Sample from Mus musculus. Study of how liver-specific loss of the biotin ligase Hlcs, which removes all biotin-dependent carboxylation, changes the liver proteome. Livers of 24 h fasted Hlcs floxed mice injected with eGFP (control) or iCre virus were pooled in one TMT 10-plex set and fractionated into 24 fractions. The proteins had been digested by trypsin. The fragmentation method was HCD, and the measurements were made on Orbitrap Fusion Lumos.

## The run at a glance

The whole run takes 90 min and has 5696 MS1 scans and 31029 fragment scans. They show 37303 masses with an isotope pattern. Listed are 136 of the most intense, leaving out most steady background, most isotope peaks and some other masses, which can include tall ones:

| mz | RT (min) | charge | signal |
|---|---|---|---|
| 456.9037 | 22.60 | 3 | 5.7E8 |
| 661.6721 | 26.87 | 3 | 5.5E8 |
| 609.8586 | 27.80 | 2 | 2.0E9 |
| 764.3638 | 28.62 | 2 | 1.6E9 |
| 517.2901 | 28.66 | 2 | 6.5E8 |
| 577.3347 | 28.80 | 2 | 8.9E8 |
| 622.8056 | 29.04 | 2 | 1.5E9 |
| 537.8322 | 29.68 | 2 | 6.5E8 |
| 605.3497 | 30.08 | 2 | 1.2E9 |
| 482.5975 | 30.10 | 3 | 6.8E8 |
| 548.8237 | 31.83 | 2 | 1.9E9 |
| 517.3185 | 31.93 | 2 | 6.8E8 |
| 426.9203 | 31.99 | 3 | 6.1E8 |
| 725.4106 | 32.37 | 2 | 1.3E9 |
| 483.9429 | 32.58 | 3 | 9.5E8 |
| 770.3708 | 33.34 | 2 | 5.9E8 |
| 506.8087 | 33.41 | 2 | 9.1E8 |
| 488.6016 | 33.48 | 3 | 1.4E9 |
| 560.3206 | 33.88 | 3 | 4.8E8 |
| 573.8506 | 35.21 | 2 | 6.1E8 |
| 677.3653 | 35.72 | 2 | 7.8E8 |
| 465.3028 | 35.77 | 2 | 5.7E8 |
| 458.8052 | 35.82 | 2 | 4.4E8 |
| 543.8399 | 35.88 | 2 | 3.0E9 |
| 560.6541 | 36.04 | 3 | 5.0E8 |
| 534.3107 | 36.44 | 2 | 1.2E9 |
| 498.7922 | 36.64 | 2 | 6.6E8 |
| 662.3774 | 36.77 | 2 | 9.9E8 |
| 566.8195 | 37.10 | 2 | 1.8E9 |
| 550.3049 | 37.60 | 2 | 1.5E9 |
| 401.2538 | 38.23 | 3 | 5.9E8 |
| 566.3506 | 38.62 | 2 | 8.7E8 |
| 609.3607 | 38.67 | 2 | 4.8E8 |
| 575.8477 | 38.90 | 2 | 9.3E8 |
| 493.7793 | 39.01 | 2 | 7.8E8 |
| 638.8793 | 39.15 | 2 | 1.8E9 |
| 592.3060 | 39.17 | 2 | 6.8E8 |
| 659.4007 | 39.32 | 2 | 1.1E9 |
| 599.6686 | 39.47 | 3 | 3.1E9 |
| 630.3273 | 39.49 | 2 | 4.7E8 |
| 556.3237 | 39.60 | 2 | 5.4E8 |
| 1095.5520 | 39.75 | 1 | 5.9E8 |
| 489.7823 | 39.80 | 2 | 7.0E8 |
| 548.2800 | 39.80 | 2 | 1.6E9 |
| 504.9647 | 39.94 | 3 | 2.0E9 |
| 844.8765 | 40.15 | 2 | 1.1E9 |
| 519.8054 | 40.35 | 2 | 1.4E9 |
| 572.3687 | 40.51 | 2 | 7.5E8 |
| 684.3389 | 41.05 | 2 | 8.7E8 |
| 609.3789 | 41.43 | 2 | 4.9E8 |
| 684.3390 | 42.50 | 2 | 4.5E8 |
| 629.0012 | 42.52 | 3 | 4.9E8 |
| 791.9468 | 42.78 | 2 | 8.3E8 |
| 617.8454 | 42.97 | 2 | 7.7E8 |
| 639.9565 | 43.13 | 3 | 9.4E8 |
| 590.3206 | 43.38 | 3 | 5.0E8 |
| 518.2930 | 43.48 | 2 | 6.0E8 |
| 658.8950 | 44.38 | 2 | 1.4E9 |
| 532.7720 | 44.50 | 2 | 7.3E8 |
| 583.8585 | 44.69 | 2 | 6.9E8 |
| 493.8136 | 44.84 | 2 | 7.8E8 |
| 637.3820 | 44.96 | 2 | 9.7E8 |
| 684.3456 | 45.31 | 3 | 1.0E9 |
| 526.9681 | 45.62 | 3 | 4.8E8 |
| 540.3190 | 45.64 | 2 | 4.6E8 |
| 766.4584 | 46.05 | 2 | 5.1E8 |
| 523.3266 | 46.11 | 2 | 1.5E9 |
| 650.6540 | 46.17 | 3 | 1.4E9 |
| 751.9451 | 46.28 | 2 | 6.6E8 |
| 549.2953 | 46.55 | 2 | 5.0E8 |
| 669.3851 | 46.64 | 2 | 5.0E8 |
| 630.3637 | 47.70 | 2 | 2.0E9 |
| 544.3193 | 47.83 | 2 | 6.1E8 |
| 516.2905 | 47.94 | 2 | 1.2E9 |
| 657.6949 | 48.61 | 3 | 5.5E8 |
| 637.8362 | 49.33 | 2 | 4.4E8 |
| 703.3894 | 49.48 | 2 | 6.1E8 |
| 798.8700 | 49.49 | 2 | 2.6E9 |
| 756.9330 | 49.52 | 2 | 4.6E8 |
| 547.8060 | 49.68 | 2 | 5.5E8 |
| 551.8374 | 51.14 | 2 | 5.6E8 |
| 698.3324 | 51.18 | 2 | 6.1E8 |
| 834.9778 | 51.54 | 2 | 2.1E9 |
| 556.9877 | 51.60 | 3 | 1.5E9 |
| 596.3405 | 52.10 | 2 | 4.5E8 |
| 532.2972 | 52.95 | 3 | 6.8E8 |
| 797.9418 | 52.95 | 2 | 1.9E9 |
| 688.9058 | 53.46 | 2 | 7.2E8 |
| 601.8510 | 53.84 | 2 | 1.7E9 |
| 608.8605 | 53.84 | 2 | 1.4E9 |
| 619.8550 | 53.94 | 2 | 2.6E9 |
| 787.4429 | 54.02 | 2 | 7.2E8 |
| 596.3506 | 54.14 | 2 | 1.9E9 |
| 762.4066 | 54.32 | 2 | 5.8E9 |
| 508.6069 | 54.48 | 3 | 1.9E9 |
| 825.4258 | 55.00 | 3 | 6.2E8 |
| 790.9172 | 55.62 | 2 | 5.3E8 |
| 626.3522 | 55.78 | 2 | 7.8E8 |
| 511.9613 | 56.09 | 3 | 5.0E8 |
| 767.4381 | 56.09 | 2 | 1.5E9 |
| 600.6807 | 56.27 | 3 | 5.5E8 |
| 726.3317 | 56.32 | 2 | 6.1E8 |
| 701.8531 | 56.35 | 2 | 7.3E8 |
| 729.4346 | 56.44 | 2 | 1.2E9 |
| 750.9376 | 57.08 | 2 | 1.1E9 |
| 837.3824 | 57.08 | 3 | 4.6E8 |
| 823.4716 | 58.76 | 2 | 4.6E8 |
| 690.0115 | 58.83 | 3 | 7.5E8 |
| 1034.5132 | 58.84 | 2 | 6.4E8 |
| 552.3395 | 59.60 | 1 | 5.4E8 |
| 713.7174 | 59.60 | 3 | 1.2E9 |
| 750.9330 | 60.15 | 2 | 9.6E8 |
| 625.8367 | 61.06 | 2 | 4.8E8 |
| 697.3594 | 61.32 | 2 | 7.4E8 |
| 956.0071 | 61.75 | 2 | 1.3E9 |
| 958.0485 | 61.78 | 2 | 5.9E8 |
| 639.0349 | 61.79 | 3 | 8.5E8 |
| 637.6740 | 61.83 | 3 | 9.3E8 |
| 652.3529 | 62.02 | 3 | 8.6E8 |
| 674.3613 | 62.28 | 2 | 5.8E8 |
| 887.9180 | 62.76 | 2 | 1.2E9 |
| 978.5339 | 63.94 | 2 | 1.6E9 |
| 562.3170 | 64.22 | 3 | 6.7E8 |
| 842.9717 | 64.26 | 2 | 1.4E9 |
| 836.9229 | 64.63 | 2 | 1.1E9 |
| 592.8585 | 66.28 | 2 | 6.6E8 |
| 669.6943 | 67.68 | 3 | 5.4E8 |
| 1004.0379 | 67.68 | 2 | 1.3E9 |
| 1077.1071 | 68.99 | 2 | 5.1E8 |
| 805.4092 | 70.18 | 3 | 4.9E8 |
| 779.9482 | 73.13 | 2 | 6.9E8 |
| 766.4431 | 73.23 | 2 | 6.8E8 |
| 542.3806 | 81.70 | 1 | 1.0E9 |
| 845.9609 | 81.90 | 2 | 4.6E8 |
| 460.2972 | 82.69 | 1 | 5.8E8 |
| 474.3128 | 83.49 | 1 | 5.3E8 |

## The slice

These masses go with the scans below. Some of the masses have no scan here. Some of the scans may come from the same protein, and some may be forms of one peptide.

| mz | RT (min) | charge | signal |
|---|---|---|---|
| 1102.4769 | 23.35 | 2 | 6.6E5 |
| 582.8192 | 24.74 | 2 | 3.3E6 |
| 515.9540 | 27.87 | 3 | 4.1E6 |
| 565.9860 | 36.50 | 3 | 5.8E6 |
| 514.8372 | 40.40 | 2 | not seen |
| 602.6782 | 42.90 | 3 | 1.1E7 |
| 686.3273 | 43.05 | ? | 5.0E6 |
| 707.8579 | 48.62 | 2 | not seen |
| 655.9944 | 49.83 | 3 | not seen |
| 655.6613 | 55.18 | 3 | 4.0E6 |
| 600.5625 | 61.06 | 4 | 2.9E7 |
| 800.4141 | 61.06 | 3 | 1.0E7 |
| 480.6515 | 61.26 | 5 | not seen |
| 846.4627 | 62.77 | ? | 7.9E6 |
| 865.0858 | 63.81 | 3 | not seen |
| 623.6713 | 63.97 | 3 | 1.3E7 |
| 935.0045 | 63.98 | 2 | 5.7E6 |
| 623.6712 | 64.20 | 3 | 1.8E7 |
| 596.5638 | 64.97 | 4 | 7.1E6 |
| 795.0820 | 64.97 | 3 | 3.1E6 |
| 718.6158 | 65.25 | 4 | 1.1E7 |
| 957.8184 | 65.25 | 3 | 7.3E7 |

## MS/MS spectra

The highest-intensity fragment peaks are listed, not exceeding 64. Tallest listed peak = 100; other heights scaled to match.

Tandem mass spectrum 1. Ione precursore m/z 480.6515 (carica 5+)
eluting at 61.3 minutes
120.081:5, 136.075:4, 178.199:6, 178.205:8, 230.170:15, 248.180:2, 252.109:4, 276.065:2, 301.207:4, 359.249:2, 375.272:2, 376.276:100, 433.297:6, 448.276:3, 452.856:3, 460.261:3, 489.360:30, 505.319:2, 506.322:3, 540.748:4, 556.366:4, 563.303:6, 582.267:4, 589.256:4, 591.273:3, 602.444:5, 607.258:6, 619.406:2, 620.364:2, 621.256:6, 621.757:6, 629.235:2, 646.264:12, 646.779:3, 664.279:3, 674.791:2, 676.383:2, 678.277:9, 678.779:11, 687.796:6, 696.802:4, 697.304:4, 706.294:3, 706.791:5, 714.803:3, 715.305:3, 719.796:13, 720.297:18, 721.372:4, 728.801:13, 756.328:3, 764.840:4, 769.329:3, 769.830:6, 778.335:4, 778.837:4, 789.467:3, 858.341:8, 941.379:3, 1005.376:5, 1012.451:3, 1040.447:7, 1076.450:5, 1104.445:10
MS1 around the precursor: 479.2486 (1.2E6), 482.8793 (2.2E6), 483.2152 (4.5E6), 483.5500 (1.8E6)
Proposed peptides:
1. C[Carbamidomethyl]DVRDPDM[Oxidation]VHNTVLELIK[TMT6plex] (99%)
Source protein: 2,4-dienoyl-CoA reductase [(3E)-enoyl-CoA-producing], mitochondrial (Decr1, Q9CQ62)
Assigned peaks:
* 230.170 = whole tag
* 252.109 = int HN
* 276.065 = b2
* 359.249 = y1-NH3
* 376.276 = y1
* 489.360 = y2
* 602.444 = y3
* 621.256 = b10^2+
* 621.757 = b10^2+ 13C
* 629.235 = b5-NH3
* 646.264 = b5
* 678.277 = b11^2+
* 678.779 = b11^2+ 13C
* 719.796 = b12-H2O^2+
* 720.297 = b12-H2O^2+ 13C
* 728.801 = b12^2+
* 769.329 = b13-H2O^2+
* 778.335 = b13^2+
* 778.837 = b13^2+ 13C
* 858.341 = b7
* 941.379 = b8-CH4SO
* 1005.376 = b8
* 1040.447 = b9-CH4SO
* 1076.450 = a9
* 1104.445 = b9

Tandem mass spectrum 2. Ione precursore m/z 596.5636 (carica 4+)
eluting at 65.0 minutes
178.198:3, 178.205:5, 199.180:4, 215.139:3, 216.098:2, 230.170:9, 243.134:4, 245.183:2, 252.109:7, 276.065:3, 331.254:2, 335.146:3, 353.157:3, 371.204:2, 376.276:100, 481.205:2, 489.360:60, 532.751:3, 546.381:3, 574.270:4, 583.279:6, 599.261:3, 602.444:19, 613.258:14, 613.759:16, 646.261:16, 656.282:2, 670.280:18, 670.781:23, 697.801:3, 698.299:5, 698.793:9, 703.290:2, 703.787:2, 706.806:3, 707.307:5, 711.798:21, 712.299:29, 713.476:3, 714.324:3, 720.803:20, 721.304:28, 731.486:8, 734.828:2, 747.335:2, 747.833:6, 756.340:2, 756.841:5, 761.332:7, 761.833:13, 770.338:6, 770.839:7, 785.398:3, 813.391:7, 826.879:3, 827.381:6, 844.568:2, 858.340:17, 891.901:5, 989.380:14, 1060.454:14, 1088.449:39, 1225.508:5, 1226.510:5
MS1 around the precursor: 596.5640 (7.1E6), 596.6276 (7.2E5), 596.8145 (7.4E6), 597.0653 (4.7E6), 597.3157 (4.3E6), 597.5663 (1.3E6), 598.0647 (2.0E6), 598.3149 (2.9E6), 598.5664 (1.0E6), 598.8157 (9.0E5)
Relative to scan 1, this peptide measures about 16.00 Da lighter. Recurring here: scan 1's b2, b5, b7, y1, y2 and y3. Moved by the same mass, divided by the ion's charge: scan 1's b8 to 989.380, b9 to 1088.449, b10^2+ to 613.258, b11^2+ to 670.280, b12^2+ to 720.803.
Proposed peptides:
1. C[Carbamidomethyl]DVRDPDMVHNTVLELIK[TMT6plex] (99%)
Source protein: 2,4-dienoyl-CoA reductase [(3E)-enoyl-CoA-producing], mitochondrial (Decr1, Q9CQ62)
Assigned peaks:
* 215.139 = int LE-CO
* 216.098 = int NT
* 230.170 = whole tag
* 243.134 = int LE
* 245.183 = y2^2+
* 252.109 = int HN
* 276.065 = b2
* 335.146 = int HNT-H2O
* 353.157 = int HNT
* 371.204 = int DVR
* 376.276 = y1
* 489.360 = y2
* 602.444 = y3
* 613.258 = b10^2+
* 613.759 = b10^2+ 13C
* 646.261 = b5
* 670.280 = b11^2+
* 670.781 = b11^2+ 13C
* 711.798 = b12-H2O^2+
* 712.299 = b12-H2O^2+ 13C
* 713.476 = y4-H2O
* 720.803 = b12^2+
* 721.304 = b12^2+ 13C
* 731.486 = y4
* 761.332 = b13-H2O^2+
* 770.338 = b13^2+
* 770.839 = b13^2+ 13C
* 826.879 = b14^2+
* 844.568 = y5
* 858.340 = b7
* 989.380 = b8
* 1060.454 = a9
* 1088.449 = b9
* 1225.508 = b10
* 1226.510 = b10 13C

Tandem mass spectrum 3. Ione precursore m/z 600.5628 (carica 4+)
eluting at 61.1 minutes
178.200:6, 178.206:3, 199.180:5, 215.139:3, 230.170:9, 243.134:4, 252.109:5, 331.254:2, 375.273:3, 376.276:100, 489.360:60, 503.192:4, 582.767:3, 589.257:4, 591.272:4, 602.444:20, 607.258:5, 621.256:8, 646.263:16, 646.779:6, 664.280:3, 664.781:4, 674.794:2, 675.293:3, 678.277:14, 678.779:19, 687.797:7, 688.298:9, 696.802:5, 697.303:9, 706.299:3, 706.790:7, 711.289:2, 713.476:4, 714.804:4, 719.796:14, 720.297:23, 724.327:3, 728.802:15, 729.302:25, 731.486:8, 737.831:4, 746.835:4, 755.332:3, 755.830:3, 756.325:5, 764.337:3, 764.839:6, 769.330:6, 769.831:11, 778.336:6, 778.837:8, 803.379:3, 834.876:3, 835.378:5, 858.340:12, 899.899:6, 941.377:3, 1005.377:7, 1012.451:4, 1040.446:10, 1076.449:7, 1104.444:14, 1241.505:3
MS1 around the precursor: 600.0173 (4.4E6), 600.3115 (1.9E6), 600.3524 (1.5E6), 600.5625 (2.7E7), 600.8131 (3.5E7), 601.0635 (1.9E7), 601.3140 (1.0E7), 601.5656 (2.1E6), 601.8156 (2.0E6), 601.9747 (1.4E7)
The same neutral mass as scan 1, at another charge and at about the same time. Recurring here: scan 1's b9, b10^2+, b11^2+, b12^2+, b13^2+, y1, y2 and y3.
Proposed peptides:
1. C[Carbamidomethyl]DVRDPDM[Oxidation]VHNTVLELIK[TMT6plex] (99%)
Source protein: 2,4-dienoyl-CoA reductase [(3E)-enoyl-CoA-producing], mitochondrial (Decr1, Q9CQ62)
Assigned peaks:
* 215.139 = int LE-CO
* 230.170 = whole tag
* 243.134 = int LE
* 252.109 = int HN
* 376.276 = y1
* 489.360 = y2
* 503.192 = b8^2+
* 602.444 = y3
* 621.256 = b10^2+
* 646.263 = b5
* 678.277 = b11^2+
* 678.779 = b11^2+ 13C
* 713.476 = y4-H2O
* 719.796 = b12-H2O^2+
* 720.297 = b12-H2O^2+ 13C
* 728.802 = b12^2+
* 729.302 = b12^2+ 13C
* 731.486 = y4
* 769.330 = b13-H2O^2+
* 778.336 = b13^2+
* 778.837 = b13^2+ 13C
* 834.876 = b14^2+
* 835.378 = b14^2+ 13C
* 858.340 = b7
* 941.377 = b8-CH4SO
* 1005.377 = b8
* 1040.446 = b9-CH4SO
* 1076.449 = a9
* 1104.444 = b9
* 1241.505 = b10

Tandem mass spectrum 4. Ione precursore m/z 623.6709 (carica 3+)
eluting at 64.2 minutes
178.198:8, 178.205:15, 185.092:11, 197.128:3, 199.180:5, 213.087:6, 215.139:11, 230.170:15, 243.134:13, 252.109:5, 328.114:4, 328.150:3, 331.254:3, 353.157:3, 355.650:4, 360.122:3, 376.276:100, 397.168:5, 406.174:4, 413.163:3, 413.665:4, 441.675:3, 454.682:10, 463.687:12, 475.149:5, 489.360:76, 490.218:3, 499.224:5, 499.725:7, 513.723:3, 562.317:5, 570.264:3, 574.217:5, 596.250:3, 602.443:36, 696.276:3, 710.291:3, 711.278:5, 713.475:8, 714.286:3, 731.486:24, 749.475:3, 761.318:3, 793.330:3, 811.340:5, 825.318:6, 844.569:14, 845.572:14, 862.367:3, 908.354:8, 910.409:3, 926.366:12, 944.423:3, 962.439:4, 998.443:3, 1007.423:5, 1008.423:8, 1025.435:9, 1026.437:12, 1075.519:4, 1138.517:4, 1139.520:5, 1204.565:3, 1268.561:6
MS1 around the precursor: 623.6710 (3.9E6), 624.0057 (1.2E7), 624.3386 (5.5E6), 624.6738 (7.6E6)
Against scan 1, the neutral mass is about 530.23 Da lighter. Recurring here: scan 1's y1, y2 and y3. Moved by the same mass, divided by the ion's charge: scan 1's b7 to 328.114 (b3 here), b8 to 475.149 (b4 here), b9 to 574.217 (b5 here), b11^2+ to 413.163 (b7^2+ here), b12^2+ to 463.687 (b8^2+ here).
Proposed peptides:
1. DPDM[Oxidation]VHNTVLELIK[TMT6plex] (99%)
Source protein: 2,4-dienoyl-CoA reductase [(3E)-enoyl-CoA-producing], mitochondrial (Decr1, Q9CQ62)
Assigned peaks:
* 185.092 = a2
* 213.087 = b2
* 215.139 = int LE-CO
* 230.170 = whole tag
* 243.134 = int LE
* 252.109 = int HN
* 328.114 = b3
* 353.157 = int HNT
* 360.122 = int PDM[Oxidation]
* 376.276 = y1
* 413.163 = b7^2+
* 454.682 = b8-H2O^2+
* 463.687 = b8^2+
* 475.149 = b4
* 489.360 = y2
* 574.217 = b5
* 596.250 = int PDM[Oxidation]VH
* 602.443 = y3
* 710.291 = int PDM[Oxidation]VHN
* 711.278 = b6
* 713.475 = y4-H2O
* 731.486 = y4
* 761.318 = b7-CH4SO
* 825.318 = b7
* 844.569 = y5
* 845.572 = y5 13C
* 862.367 = b8-CH4SO
* 908.354 = b8-H2O
* 926.366 = b8
* 1007.423 = b9-H2O
* 1025.435 = b9
* 1138.517 = b10
* 1139.520 = b10 13C

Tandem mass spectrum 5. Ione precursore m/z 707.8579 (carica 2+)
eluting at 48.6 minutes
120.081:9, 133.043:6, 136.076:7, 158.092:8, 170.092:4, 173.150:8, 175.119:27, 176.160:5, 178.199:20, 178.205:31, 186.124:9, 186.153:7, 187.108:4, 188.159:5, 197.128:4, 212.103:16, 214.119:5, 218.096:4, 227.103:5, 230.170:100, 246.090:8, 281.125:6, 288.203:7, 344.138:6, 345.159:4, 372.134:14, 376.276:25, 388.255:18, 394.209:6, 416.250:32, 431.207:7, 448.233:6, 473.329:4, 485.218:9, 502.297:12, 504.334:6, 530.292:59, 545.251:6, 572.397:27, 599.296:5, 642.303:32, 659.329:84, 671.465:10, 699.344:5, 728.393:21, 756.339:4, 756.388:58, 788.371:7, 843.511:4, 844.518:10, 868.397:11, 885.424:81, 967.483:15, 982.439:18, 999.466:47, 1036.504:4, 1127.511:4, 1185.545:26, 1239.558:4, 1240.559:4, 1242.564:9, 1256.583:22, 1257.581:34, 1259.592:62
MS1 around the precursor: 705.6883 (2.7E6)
Proposed peptides:
1. [TMT6plex]-WNPEPNC[Carbamidomethyl]IR (99%)
Source protein: Complement factor H-related protein C (Cfhr4, Q0KHD3)
Assigned peaks:
* 133.043 = imm. C(cam)
* 158.092 = y1-NH3
* 175.119 = y1
* 212.103 = int NP
* 227.103 = int PE
* 230.170 = whole tag
* 288.203 = y2
* 372.134 = int PNC[Carbamidomethyl]
* 388.255 = a1
* 416.250 = b1
* 431.207 = y3-NH3
* 448.233 = y3
* 485.218 = int PNC[Carbamidomethyl]I
* 502.297 = a2
* 530.292 = b2
* 545.251 = y4-NH3
* 642.303 = y5-NH3
* 659.329 = y5
* 699.344 = prec-NH3^2+
* 728.393 = a4
* 756.388 = b4
* 788.371 = y6
* 868.397 = y7-NH3
* 885.424 = y7
* 967.483 = b6
* 982.439 = y8-NH3
* 999.466 = y8
* 1127.511 = b7

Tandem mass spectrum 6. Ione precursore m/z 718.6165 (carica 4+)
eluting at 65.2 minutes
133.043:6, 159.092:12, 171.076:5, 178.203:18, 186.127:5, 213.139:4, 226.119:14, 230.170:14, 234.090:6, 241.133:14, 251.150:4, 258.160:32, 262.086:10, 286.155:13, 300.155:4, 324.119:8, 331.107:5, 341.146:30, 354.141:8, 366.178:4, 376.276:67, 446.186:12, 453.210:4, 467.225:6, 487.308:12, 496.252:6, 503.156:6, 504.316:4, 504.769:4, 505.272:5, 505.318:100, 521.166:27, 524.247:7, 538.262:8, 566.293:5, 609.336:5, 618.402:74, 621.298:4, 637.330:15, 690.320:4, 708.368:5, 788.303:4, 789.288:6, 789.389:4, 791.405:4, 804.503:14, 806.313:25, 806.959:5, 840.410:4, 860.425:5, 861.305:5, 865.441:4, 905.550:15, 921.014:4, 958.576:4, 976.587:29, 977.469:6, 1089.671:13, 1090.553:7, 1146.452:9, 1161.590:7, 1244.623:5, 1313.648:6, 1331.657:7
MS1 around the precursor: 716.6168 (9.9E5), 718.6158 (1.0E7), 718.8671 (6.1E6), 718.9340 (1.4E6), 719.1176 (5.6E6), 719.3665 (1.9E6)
Proposed peptides:
1. WVC[Carbamidomethyl]TSGDPQDLAVTDHLATSVLEK[TMT6plex] (99%)
Source protein: Urocanate hydratase (Uroc1, Q8VC12)
Assigned peaks:
* 133.043 = imm. C(cam)
* 159.092 = imm. W
* 226.119 = int PQ
* 230.170 = whole tag
* 234.090 = int C[Carbamidomethyl]T-CO
* 251.150 = int HL
* 258.160 = a2
* 262.086 = int C[Carbamidomethyl]T
* 286.155 = b2
* 300.155 = int DLA
* 341.146 = int DPQ
* 354.141 = int TDH
* 366.178 = int DHL
* 376.276 = y1
* 446.186 = b3
* 453.210 = int VTDH
* 467.225 = int TDHL
* 487.308 = y2-H2O
* 505.318 = y2
* 618.402 = y3
* 788.303 = b7-H2O
* 804.503 = y5
* 806.313 = b7
* 806.959 = y13^2+
* 905.550 = y6
* 921.014 = y15^2+
* 958.576 = y7-H2O
* 976.587 = y7
* 1089.671 = y8
* 1146.452 = b10

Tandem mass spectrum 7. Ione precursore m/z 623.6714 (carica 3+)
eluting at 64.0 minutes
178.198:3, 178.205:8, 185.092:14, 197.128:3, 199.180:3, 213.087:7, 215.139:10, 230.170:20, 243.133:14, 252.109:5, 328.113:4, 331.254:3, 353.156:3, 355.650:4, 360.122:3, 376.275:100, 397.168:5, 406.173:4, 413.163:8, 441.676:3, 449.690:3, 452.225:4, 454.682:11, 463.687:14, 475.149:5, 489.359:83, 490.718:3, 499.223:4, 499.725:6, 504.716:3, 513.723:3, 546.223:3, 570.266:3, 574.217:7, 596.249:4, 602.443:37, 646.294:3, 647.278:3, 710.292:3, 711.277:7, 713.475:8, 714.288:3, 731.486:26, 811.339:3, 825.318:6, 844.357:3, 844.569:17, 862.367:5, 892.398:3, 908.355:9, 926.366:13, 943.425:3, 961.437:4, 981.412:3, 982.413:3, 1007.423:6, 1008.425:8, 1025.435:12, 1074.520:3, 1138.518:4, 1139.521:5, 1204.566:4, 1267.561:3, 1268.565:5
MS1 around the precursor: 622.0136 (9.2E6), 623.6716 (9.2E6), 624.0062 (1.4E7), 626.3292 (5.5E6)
Same precursor as scan 4 and at about the same time. Recurring here: that scan's b8^2+, b9, b10, y1, y2, y3, y4 and y5.
Proposed peptides:
1. DPDM[Oxidation]VHNTVLELIK[TMT6plex] (99%)
Source protein: 2,4-dienoyl-CoA reductase [(3E)-enoyl-CoA-producing], mitochondrial (Decr1, Q9CQ62)
Assigned peaks:
* 185.092 = a2
* 213.087 = b2
* 215.139 = int LE-CO
* 230.170 = whole tag
* 243.133 = int LE
* 252.109 = int HN
* 328.113 = b3
* 353.156 = int HNT
* 360.122 = int PDM[Oxidation]
* 376.275 = y1
* 413.163 = b7^2+
* 452.225 = int VHNT
* 454.682 = b8-H2O^2+
* 463.687 = b8^2+
* 475.149 = b4
* 489.359 = y2
* 546.223 = a5
* 574.217 = b5
* 596.249 = int PDM[Oxidation]VH
* 602.443 = y3
* 647.278 = b6-CH4SO
* 710.292 = int PDM[Oxidation]VHN
* 711.277 = b6
* 713.475 = y4-H2O
* 731.486 = y4
* 825.318 = b7
* 844.569 = y5
* 862.367 = b8-CH4SO
* 908.355 = b8-H2O
* 926.366 = b8
* 961.437 = b9-CH4SO
* 1007.423 = b9-H2O
* 1025.435 = b9
* 1074.520 = b10-CH4SO
* 1138.518 = b10
* 1139.521 = b10 13C
* 1267.561 = b11
* 1268.565 = b11 13C

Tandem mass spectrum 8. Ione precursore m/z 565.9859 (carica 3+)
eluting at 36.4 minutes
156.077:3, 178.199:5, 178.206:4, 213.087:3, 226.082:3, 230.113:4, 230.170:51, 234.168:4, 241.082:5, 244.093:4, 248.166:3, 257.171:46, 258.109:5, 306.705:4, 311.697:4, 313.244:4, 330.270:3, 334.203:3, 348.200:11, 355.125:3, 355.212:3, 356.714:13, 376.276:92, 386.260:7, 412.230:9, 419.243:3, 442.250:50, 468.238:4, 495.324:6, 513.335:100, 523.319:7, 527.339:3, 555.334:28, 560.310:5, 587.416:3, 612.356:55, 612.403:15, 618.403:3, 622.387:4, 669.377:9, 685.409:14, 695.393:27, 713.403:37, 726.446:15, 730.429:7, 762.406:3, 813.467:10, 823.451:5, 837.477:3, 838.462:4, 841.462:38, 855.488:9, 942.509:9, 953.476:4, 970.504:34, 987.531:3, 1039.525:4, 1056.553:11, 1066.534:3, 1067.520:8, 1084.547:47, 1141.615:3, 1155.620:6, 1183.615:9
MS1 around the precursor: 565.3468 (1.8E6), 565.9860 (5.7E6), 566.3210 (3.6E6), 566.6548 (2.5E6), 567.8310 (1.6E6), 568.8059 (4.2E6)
Proposed peptides:
1. [TMT6plex]-PDLGTQENVHK[TMT6plex] (99%)
Source protein: Phosphatidylinositol transfer protein alpha isoform (Pitpna, P53810)
Assigned peaks:
* 226.082 = int EN-H2O
* 230.113 = int TQ
* 230.170 = whole tag
* 244.093 = int EN
* 257.171 = y2^2+
* 258.109 = int QE
* 306.705 = y3^2+
* 355.212 = y4-NH3^2+
* 376.276 = y1
* 419.243 = y5-H2O^2+
* 442.250 = b2
* 495.324 = y2-H2O
* 513.335 = y2
* 527.339 = a3
* 555.334 = b3
* 560.310 = prec-NH3^3+
* 612.356 = b4
* 612.403 = y3
* 685.409 = a5
* 695.393 = b5-H2O
* 713.403 = b5
* 726.446 = y4
* 813.467 = a6
* 823.451 = b6-H2O
* 837.477 = y5-H2O
* 838.462 = y5-NH3
* 841.462 = b6
* 855.488 = y5
* 942.509 = a7
* 953.476 = b7-NH3
* 970.504 = b7
* 1056.553 = a8
* 1066.534 = b8-H2O
* 1067.520 = b8-NH3
* 1084.547 = b8
* 1141.615 = y8
* 1155.620 = a9
* 1183.615 = b9

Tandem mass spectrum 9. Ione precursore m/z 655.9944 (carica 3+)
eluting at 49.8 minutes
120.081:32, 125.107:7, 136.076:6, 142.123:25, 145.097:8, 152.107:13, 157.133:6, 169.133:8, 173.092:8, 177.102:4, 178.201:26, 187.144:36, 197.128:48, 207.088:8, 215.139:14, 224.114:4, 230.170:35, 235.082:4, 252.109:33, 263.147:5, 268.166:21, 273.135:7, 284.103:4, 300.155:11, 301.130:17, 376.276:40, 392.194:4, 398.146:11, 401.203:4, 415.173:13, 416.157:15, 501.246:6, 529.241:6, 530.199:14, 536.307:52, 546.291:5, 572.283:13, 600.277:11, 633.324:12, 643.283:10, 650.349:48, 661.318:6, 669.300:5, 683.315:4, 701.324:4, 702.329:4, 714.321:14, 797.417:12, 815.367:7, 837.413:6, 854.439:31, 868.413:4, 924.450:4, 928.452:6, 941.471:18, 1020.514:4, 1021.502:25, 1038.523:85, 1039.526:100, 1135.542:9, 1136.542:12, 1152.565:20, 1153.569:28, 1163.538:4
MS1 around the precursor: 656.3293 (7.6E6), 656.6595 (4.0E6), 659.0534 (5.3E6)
Proposed peptides:
1. LTALDYHNPSGFNC[Carbamidomethyl]K[TMT6plex] (99%)
Source protein: RNA transcription, translation and transport factor protein (RTRAF, Q9CQE8)
Assigned peaks:
* 120.081 = imm. F
* 136.076 = imm. Y
* 145.097 = int TA-CO
* 173.092 = int TA
* 187.144 = a2
* 197.128 = b2-H2O
* 215.139 = b2
* 224.114 = int HN-CO
* 230.170 = whole tag
* 252.109 = int HN
* 268.166 = b3-H2O
* 273.135 = int YH-CO
* 300.155 = int ALD
* 301.130 = int YH
* 376.276 = y1
* 401.203 = int TALD
* 415.173 = int YHN
* 416.157 = int DYH
* 529.241 = int LDYH
* 530.199 = int DYHN
* 536.307 = y2
* 633.324 = y3-NH3
* 650.349 = y3
* 797.417 = y4
* 837.413 = y5-NH3
* 854.439 = y5
* 924.450 = y6-NH3
* 928.452 = b8
* 941.471 = y6
* 1020.514 = y7-H2O
* 1021.502 = y7-NH3
* 1038.523 = y7
* 1039.526 = y7 13C
* 1135.542 = y8-NH3
* 1136.542 = y8-NH3 13C
* 1152.565 = y8
* 1153.569 = y8 13C

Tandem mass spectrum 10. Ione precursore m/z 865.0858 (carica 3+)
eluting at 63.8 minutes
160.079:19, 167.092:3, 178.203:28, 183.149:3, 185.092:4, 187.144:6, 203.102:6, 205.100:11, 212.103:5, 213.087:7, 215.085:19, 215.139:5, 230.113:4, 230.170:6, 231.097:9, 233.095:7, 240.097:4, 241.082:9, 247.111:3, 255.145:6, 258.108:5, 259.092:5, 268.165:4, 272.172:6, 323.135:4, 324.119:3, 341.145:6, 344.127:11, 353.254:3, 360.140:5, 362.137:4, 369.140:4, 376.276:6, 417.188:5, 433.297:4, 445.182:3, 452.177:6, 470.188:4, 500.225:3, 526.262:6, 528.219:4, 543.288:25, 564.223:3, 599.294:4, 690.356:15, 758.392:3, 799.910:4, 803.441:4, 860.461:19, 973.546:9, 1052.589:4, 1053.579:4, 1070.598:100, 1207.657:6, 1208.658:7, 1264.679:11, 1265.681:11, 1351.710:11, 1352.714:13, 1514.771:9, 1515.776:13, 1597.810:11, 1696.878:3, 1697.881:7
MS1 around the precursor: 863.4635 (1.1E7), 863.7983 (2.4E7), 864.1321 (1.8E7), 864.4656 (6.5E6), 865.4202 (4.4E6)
Proposed peptides:
1. MTEEQTLVM[Oxidation]YSGHPLGLFPSSPR (99%)
Source protein: Urocanate hydratase (Uroc1, Q8VC12)
Assigned peaks:
* 185.092 = int PS
* 187.144 = int TL-CO
* 203.102 = int TE-CO
* 205.100 = a2
* 212.103 = int QT-H2O
* 213.087 = int TE-H2O
* 215.085 = b2-H2O
* 215.139 = int TL
* 230.113 = int QT
* 231.097 = int TE
* 233.095 = b2
* 240.097 = int EQ-H2O
* 241.082 = int EE-H2O
* 247.111 = int VM[Oxidation]
* 255.145 = y2-NH3
* 258.108 = int EQ
* 259.092 = int EE
* 268.165 = int PLG
* 272.172 = y2
* 344.127 = b3-H2O
* 360.140 = int TEE
* 362.137 = b3
* 445.182 = int YSGH
* 526.262 = y5-NH3
* 543.288 = y5
* 690.356 = y6
* 803.441 = y7
* 860.461 = y8
* 973.546 = y9
* 1052.589 = y10-H2O
* 1053.579 = y10-NH3
* 1070.598 = y10
* 1207.657 = y11
* 1208.658 = y11 13C
* 1264.679 = y12
* 1265.681 = y12 13C
* 1351.710 = y13
* 1352.714 = y13 13C
* 1514.771 = y14
* 1515.776 = y14 13C
* 1597.810 = y15-CH4SO
* 1696.878 = y16-CH4SO

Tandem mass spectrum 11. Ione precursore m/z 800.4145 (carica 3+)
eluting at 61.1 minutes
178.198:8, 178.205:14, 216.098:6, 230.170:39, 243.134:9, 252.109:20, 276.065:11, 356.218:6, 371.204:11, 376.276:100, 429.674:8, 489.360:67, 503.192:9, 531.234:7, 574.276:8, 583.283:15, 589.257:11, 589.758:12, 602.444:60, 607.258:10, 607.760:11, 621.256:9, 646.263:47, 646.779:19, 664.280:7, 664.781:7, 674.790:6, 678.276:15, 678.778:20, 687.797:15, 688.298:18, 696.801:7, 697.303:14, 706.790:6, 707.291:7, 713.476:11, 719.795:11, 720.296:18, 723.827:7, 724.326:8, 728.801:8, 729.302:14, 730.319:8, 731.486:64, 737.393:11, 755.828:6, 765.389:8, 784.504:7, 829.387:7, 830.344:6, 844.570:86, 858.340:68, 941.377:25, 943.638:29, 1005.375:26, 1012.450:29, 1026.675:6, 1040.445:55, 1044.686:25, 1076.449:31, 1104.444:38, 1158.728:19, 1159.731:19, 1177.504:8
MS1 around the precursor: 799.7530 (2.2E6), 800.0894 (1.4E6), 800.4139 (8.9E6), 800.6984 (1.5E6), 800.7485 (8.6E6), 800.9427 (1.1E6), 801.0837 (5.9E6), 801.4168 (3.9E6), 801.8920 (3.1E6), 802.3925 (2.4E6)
The same neutral mass as scan 3, in a different charge state and at about the same time. Recurring here: that scan's b9, b10^2+, b11^2+, b12^2+, y1, y2, y3 and y4.
Proposed peptides:
1. C[Carbamidomethyl]DVRDPDM[Oxidation]VHNTVLELIK[TMT6plex] (99%)
Source protein: 2,4-dienoyl-CoA reductase [(3E)-enoyl-CoA-producing], mitochondrial (Decr1, Q9CQ62)
Assigned peaks:
* 216.098 = int NT
* 230.170 = whole tag
* 243.134 = int LE
* 252.109 = int HN
* 276.065 = b2
* 356.218 = int LEL
* 371.204 = int DVR
* 376.276 = y1
* 429.674 = b7^2+
* 489.360 = y2
* 503.192 = b8^2+
* 531.234 = b4
* 602.444 = y3
* 621.256 = b10^2+
* 646.263 = b5
* 678.276 = b11^2+
* 678.778 = b11^2+ 13C
* 713.476 = y4-H2O
* 719.795 = b12-H2O^2+
* 720.296 = b12-H2O^2+ 13C
* 728.801 = b12^2+
* 731.486 = y4
* 830.344 = a7
* 844.570 = y5
* 858.340 = b7
* 941.377 = b8-CH4SO
* 943.638 = y6
* 1005.375 = b8
* 1026.675 = y7-H2O
* 1040.445 = b9-CH4SO
* 1044.686 = y7
* 1076.449 = a9
* 1104.444 = b9
* 1158.728 = y8
* 1159.731 = y8 13C
* 1177.504 = b10-CH4SO

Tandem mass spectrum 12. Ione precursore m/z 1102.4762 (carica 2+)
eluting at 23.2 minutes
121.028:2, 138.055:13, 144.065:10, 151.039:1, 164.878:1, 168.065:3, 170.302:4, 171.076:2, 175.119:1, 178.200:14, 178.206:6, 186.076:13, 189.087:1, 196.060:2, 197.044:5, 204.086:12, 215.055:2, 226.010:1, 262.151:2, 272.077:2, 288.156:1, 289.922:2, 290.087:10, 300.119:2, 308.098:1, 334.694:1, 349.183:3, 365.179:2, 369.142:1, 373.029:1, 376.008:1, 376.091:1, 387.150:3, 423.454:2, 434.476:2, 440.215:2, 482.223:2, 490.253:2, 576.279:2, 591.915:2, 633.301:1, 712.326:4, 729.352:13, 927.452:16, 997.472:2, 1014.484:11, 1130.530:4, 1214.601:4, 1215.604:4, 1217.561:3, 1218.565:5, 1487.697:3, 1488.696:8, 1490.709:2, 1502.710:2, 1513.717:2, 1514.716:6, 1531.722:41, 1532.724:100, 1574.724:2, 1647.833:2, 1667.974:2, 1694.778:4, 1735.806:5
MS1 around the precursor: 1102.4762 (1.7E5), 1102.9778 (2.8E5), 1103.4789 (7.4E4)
Proposed peptides: no confident match

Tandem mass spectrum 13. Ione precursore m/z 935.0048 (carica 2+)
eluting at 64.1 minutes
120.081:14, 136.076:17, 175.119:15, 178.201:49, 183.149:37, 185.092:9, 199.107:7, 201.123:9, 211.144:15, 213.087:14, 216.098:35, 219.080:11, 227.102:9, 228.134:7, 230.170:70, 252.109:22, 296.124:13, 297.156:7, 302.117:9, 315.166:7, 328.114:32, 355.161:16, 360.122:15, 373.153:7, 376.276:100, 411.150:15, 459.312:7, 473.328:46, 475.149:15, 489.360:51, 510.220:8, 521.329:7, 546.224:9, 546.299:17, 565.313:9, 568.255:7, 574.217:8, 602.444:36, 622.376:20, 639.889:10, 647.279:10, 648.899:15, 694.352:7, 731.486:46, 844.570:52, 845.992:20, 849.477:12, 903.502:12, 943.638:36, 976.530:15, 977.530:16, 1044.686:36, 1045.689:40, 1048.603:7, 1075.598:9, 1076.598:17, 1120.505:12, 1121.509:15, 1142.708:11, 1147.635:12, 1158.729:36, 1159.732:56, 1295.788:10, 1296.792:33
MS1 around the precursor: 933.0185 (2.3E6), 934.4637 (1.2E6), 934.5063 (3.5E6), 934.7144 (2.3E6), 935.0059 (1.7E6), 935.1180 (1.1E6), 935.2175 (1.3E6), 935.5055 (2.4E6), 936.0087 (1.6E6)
The same neutral mass as scan 7, in a different charge state and at about the same time. Shared peaks include that scan's b3, b4, b5, y1, y2, y3, y4 and y5.
Proposed peptides:
1. DPDM[Oxidation]VHNTVLELIK[TMT6plex] (99%)
Source protein: 2,4-dienoyl-CoA reductase [(3E)-enoyl-CoA-producing], mitochondrial (Decr1, Q9CQ62)
Assigned peaks:
* 185.092 = a2
* 213.087 = b2
* 230.170 = whole tag
* 297.156 = int NTV-H2O
* 315.166 = int NTV
* 328.114 = b3
* 360.122 = int PDM[Oxidation]
* 376.276 = y1
* 411.150 = b4-CH4SO
* 475.149 = b4
* 489.360 = y2
* 510.220 = b5-CH4SO
* 546.224 = a5
* 574.217 = b5
* 602.444 = y3
* 639.889 = y9-NH3^2+
* 647.279 = b6-CH4SO
* 731.486 = y4
* 844.570 = y5
* 943.638 = y6
* 1044.686 = y7
* 1045.689 = y7 13C
* 1120.505 = b10-H2O
* 1121.509 = b10-H2O 13C
* 1158.729 = y8
* 1295.788 = y9

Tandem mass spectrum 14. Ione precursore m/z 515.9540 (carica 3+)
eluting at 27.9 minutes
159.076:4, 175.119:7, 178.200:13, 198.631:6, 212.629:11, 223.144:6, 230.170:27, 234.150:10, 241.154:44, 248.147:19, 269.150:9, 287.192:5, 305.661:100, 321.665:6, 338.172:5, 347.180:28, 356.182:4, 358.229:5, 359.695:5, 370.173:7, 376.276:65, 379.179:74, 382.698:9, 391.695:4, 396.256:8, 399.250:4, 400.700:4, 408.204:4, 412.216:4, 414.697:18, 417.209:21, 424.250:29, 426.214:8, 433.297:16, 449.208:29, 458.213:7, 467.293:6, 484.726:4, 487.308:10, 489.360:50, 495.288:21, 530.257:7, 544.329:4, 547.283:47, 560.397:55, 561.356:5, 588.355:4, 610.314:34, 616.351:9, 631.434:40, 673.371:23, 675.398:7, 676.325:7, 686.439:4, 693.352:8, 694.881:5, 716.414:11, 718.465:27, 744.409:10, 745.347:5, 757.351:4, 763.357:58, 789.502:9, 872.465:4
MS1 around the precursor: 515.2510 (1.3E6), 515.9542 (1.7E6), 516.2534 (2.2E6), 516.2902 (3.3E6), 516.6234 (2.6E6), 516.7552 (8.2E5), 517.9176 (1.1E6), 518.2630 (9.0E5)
Proposed peptides:
1. [TMT6plex]-GHADM[Oxidation]ASAALK[TMT6plex] (99%)
Source protein: Glycerophosphodiester phosphodiesterase 1 (Gde1, Q9JL56)
Assigned peaks:
* 159.076 = int AS
* 212.629 = b2^2+
* 230.170 = whole tag
* 248.147 = b3^2+
* 287.192 = b1
* 305.661 = b4^2+
* 370.173 = b5-H2O^2+
* 376.276 = y1
* 379.179 = b5^2+
* 396.256 = a2
* 414.697 = b6^2+
* 424.250 = b2
* 449.208 = b7-H2O^2+
* 458.213 = b7^2+
* 467.293 = a3
* 484.726 = b8-H2O^2+
* 489.360 = y2
* 495.288 = b3
* 560.397 = y3
* 610.314 = b4
* 631.434 = y4
* 693.352 = b5-CH4SO
* 718.465 = y5
* 757.351 = b5
* 789.502 = y6

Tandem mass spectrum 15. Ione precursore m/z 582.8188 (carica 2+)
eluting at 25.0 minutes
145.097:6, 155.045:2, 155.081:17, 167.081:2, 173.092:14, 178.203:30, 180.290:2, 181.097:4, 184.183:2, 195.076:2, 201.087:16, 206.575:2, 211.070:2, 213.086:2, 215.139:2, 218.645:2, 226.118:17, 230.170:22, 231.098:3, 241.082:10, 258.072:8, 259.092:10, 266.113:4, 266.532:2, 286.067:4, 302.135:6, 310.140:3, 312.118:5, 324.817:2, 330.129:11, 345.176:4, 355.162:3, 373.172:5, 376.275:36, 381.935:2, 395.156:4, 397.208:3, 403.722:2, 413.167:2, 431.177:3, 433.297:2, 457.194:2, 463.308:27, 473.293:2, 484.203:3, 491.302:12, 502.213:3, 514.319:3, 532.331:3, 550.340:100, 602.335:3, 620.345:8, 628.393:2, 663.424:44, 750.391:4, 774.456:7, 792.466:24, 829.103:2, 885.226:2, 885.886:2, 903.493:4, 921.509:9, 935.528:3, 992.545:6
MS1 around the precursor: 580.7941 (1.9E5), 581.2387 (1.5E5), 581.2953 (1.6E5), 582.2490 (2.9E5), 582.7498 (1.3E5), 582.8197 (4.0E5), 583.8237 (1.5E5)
Proposed peptides:
1. ATAEEISSK[TMT6plex] (99%)
Source protein: 2,4-dienoyl-CoA reductase [(3E)-enoyl-CoA-producing], mitochondrial (Decr1, Q9CQ62)
Assigned peaks:
* 145.097 = a2
* 155.081 = b2-H2O
* 173.092 = b2
* 201.087 = int AE
* 226.118 = b3-H2O
* 230.170 = whole tag
* 231.098 = int EE-CO
* 241.082 = int EE-H2O
* 259.092 = int EE
* 302.135 = int TAE
* 312.118 = int AEE-H2O
* 330.129 = int AEE
* 345.176 = a4
* 355.162 = b4-H2O
* 373.172 = b4
* 376.275 = y1
* 431.177 = int TAEE
* 463.308 = y2
* 484.203 = b5-H2O
* 502.213 = b5
* 532.331 = y3-H2O
* 550.340 = y3
* 663.424 = y4
* 774.456 = y5-H2O
* 792.466 = y5
* 903.493 = y6-H2O
* 921.509 = y6
* 992.545 = y7

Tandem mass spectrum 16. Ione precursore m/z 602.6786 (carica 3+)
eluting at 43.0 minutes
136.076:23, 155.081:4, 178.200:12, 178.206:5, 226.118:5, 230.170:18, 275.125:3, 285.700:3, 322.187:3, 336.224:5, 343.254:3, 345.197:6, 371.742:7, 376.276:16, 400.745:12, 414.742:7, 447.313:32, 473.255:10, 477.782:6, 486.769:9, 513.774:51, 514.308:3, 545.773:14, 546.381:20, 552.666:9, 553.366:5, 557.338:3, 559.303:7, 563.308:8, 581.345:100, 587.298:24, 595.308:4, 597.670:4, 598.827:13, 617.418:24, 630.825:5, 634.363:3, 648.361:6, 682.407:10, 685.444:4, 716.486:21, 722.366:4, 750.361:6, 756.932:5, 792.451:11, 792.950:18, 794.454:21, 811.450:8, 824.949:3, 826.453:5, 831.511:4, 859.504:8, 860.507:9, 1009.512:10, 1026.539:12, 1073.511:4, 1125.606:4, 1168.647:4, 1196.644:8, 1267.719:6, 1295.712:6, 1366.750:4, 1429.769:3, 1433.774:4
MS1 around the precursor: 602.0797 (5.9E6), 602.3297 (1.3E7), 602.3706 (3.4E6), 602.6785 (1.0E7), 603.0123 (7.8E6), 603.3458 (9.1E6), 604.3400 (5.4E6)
Proposed peptides:
1. [TMT6plex]-LAREEM[Oxidation]DVAVAK[TMT6plex] (99%)
Source protein: Bifunctional coenzyme A synthase (Coasy, Q9DBL7)
Assigned peaks:
* 230.170 = whole tag
* 285.700 = b3^2+
* 343.254 = b1
* 376.276 = y1
* 414.742 = b5^2+
* 447.313 = y2
* 545.773 = b7^2+
* 546.381 = y3
* 553.366 = b3-NH3
* 581.345 = prec-CH4SO^3+
* 595.308 = b8^2+
* 617.418 = y4
* 630.825 = b9^2+
* 682.407 = b4-NH3
* 716.486 = y5
* 811.450 = b5-NH3
* 831.511 = y6
* 1026.539 = b7-CH4SO
* 1073.511 = b7-NH3
* 1125.606 = b8-CH4SO
* 1196.644 = b9-CH4SO
* 1295.712 = b10-CH4SO
* 1366.750 = b11-CH4SO

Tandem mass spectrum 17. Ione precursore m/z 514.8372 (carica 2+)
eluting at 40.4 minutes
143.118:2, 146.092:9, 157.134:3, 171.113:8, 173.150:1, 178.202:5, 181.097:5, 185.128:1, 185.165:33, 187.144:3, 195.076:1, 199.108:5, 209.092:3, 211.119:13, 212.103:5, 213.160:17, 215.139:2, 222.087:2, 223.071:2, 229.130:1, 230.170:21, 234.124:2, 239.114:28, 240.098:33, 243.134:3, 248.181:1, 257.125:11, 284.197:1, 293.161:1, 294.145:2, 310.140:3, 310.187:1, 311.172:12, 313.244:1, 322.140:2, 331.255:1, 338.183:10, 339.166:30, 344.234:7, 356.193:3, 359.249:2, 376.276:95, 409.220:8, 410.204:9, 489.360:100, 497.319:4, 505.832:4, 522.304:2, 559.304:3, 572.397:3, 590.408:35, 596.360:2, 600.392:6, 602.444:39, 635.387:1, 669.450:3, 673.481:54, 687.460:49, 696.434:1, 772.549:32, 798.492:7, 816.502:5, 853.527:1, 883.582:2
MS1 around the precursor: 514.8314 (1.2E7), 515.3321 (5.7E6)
Proposed peptides:
1. QQVALLK[TMT6plex] (99%)
Source protein: Aminoacyl tRNA synthase complex-interacting multifunctional protein 1 (Aimp1, P31230)
Assigned peaks:
* 143.118 = int VA-CO
* 157.134 = int AL-CO
* 171.113 = int VA
* 185.128 = int AL
* 229.130 = a2
* 230.170 = whole tag
* 239.114 = b2-H2O
* 240.098 = b2-NH3
* 257.125 = b2
* 284.197 = int VAL
* 338.183 = b3-H2O
* 339.166 = b3-NH3
* 356.193 = b3
* 359.249 = y1-NH3
* 376.276 = y1
* 409.220 = b4-H2O
* 410.204 = b4-NH3
* 489.360 = y2
* 505.832 = prec-H2O^2+
* 522.304 = b5-H2O
* 602.444 = y3
* 635.387 = b6-H2O
* 673.481 = y4
* 772.549 = y5
* 883.582 = y6-NH3

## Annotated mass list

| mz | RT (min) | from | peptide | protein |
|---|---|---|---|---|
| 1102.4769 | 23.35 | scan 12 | unknown | - |
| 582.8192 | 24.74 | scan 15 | ATAEEISSK[TMT6plex] | Decr1 |
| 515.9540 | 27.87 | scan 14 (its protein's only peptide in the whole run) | [TMT6plex]-GHADM[Oxidation]ASAALK[TMT6plex] | Gde1 (rests on one peptide) |
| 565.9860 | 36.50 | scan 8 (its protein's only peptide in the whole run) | [TMT6plex]-PDLGTQENVHK[TMT6plex] | Pitpna (rests on one peptide) |
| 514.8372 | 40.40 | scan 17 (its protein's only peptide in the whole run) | QQVALLK[TMT6plex] | Aimp1 (rests on one peptide) |
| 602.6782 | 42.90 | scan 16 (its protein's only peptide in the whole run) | [TMT6plex]-LAREEM[Oxidation]DVAVAK[TMT6plex] | Coasy (rests on one peptide) |
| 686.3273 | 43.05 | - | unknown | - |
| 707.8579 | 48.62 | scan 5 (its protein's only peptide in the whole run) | [TMT6plex]-WNPEPNC[Carbamidomethyl]IR | Cfhr4 (rests on one peptide) |
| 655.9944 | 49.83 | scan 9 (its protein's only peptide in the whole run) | LTALDYHNPSGFNC[Carbamidomethyl]K[TMT6plex] | RTRAF (rests on one peptide) |
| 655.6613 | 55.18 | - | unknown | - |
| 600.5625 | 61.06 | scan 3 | C[Carbamidomethyl]DVRDPDM[Oxidation]VHNTVLELIK[TMT6plex] | Decr1 |
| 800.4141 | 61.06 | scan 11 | C[Carbamidomethyl]DVRDPDM[Oxidation]VHNTVLELIK[TMT6plex] | Decr1 |
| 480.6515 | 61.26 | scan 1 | C[Carbamidomethyl]DVRDPDM[Oxidation]VHNTVLELIK[TMT6plex] | Decr1 |
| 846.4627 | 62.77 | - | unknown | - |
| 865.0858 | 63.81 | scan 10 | MTEEQTLVM[Oxidation]YSGHPLGLFPSSPR | Uroc1 |
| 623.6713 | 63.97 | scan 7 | DPDM[Oxidation]VHNTVLELIK[TMT6plex] | Decr1 |
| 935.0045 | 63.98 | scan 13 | DPDM[Oxidation]VHNTVLELIK[TMT6plex] | Decr1 |
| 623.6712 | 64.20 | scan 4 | DPDM[Oxidation]VHNTVLELIK[TMT6plex] | Decr1 |
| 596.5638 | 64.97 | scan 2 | C[Carbamidomethyl]DVRDPDMVHNTVLELIK[TMT6plex] | Decr1 |
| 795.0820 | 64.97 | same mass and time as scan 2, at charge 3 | C[Carbamidomethyl]DVRDPDMVHNTVLELIK[TMT6plex] | Decr1 |
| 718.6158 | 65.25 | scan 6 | WVC[Carbamidomethyl]TSGDPQDLAVTDHLATSVLEK[TMT6plex] | Uroc1 |
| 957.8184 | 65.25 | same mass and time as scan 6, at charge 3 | WVC[Carbamidomethyl]TSGDPQDLAVTDHLATSVLEK[TMT6plex] | Uroc1 |

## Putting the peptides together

- Scans 1, 2, 3, 4, 7, 11, 13 and 15: 3 peptides of 2,4-dienoyl-CoA reductase [(3E)-enoyl-CoA-producing], mitochondrial (Decr1, Q9CQ62). These scans cover residues 98-106 and 116-133 of its 335 residues.
- Scans 6 and 10: 2 peptides of Urocanate hydratase (Uroc1, Q8VC12). These scans cover residues 148-170 and 451-474 of its 676 residues.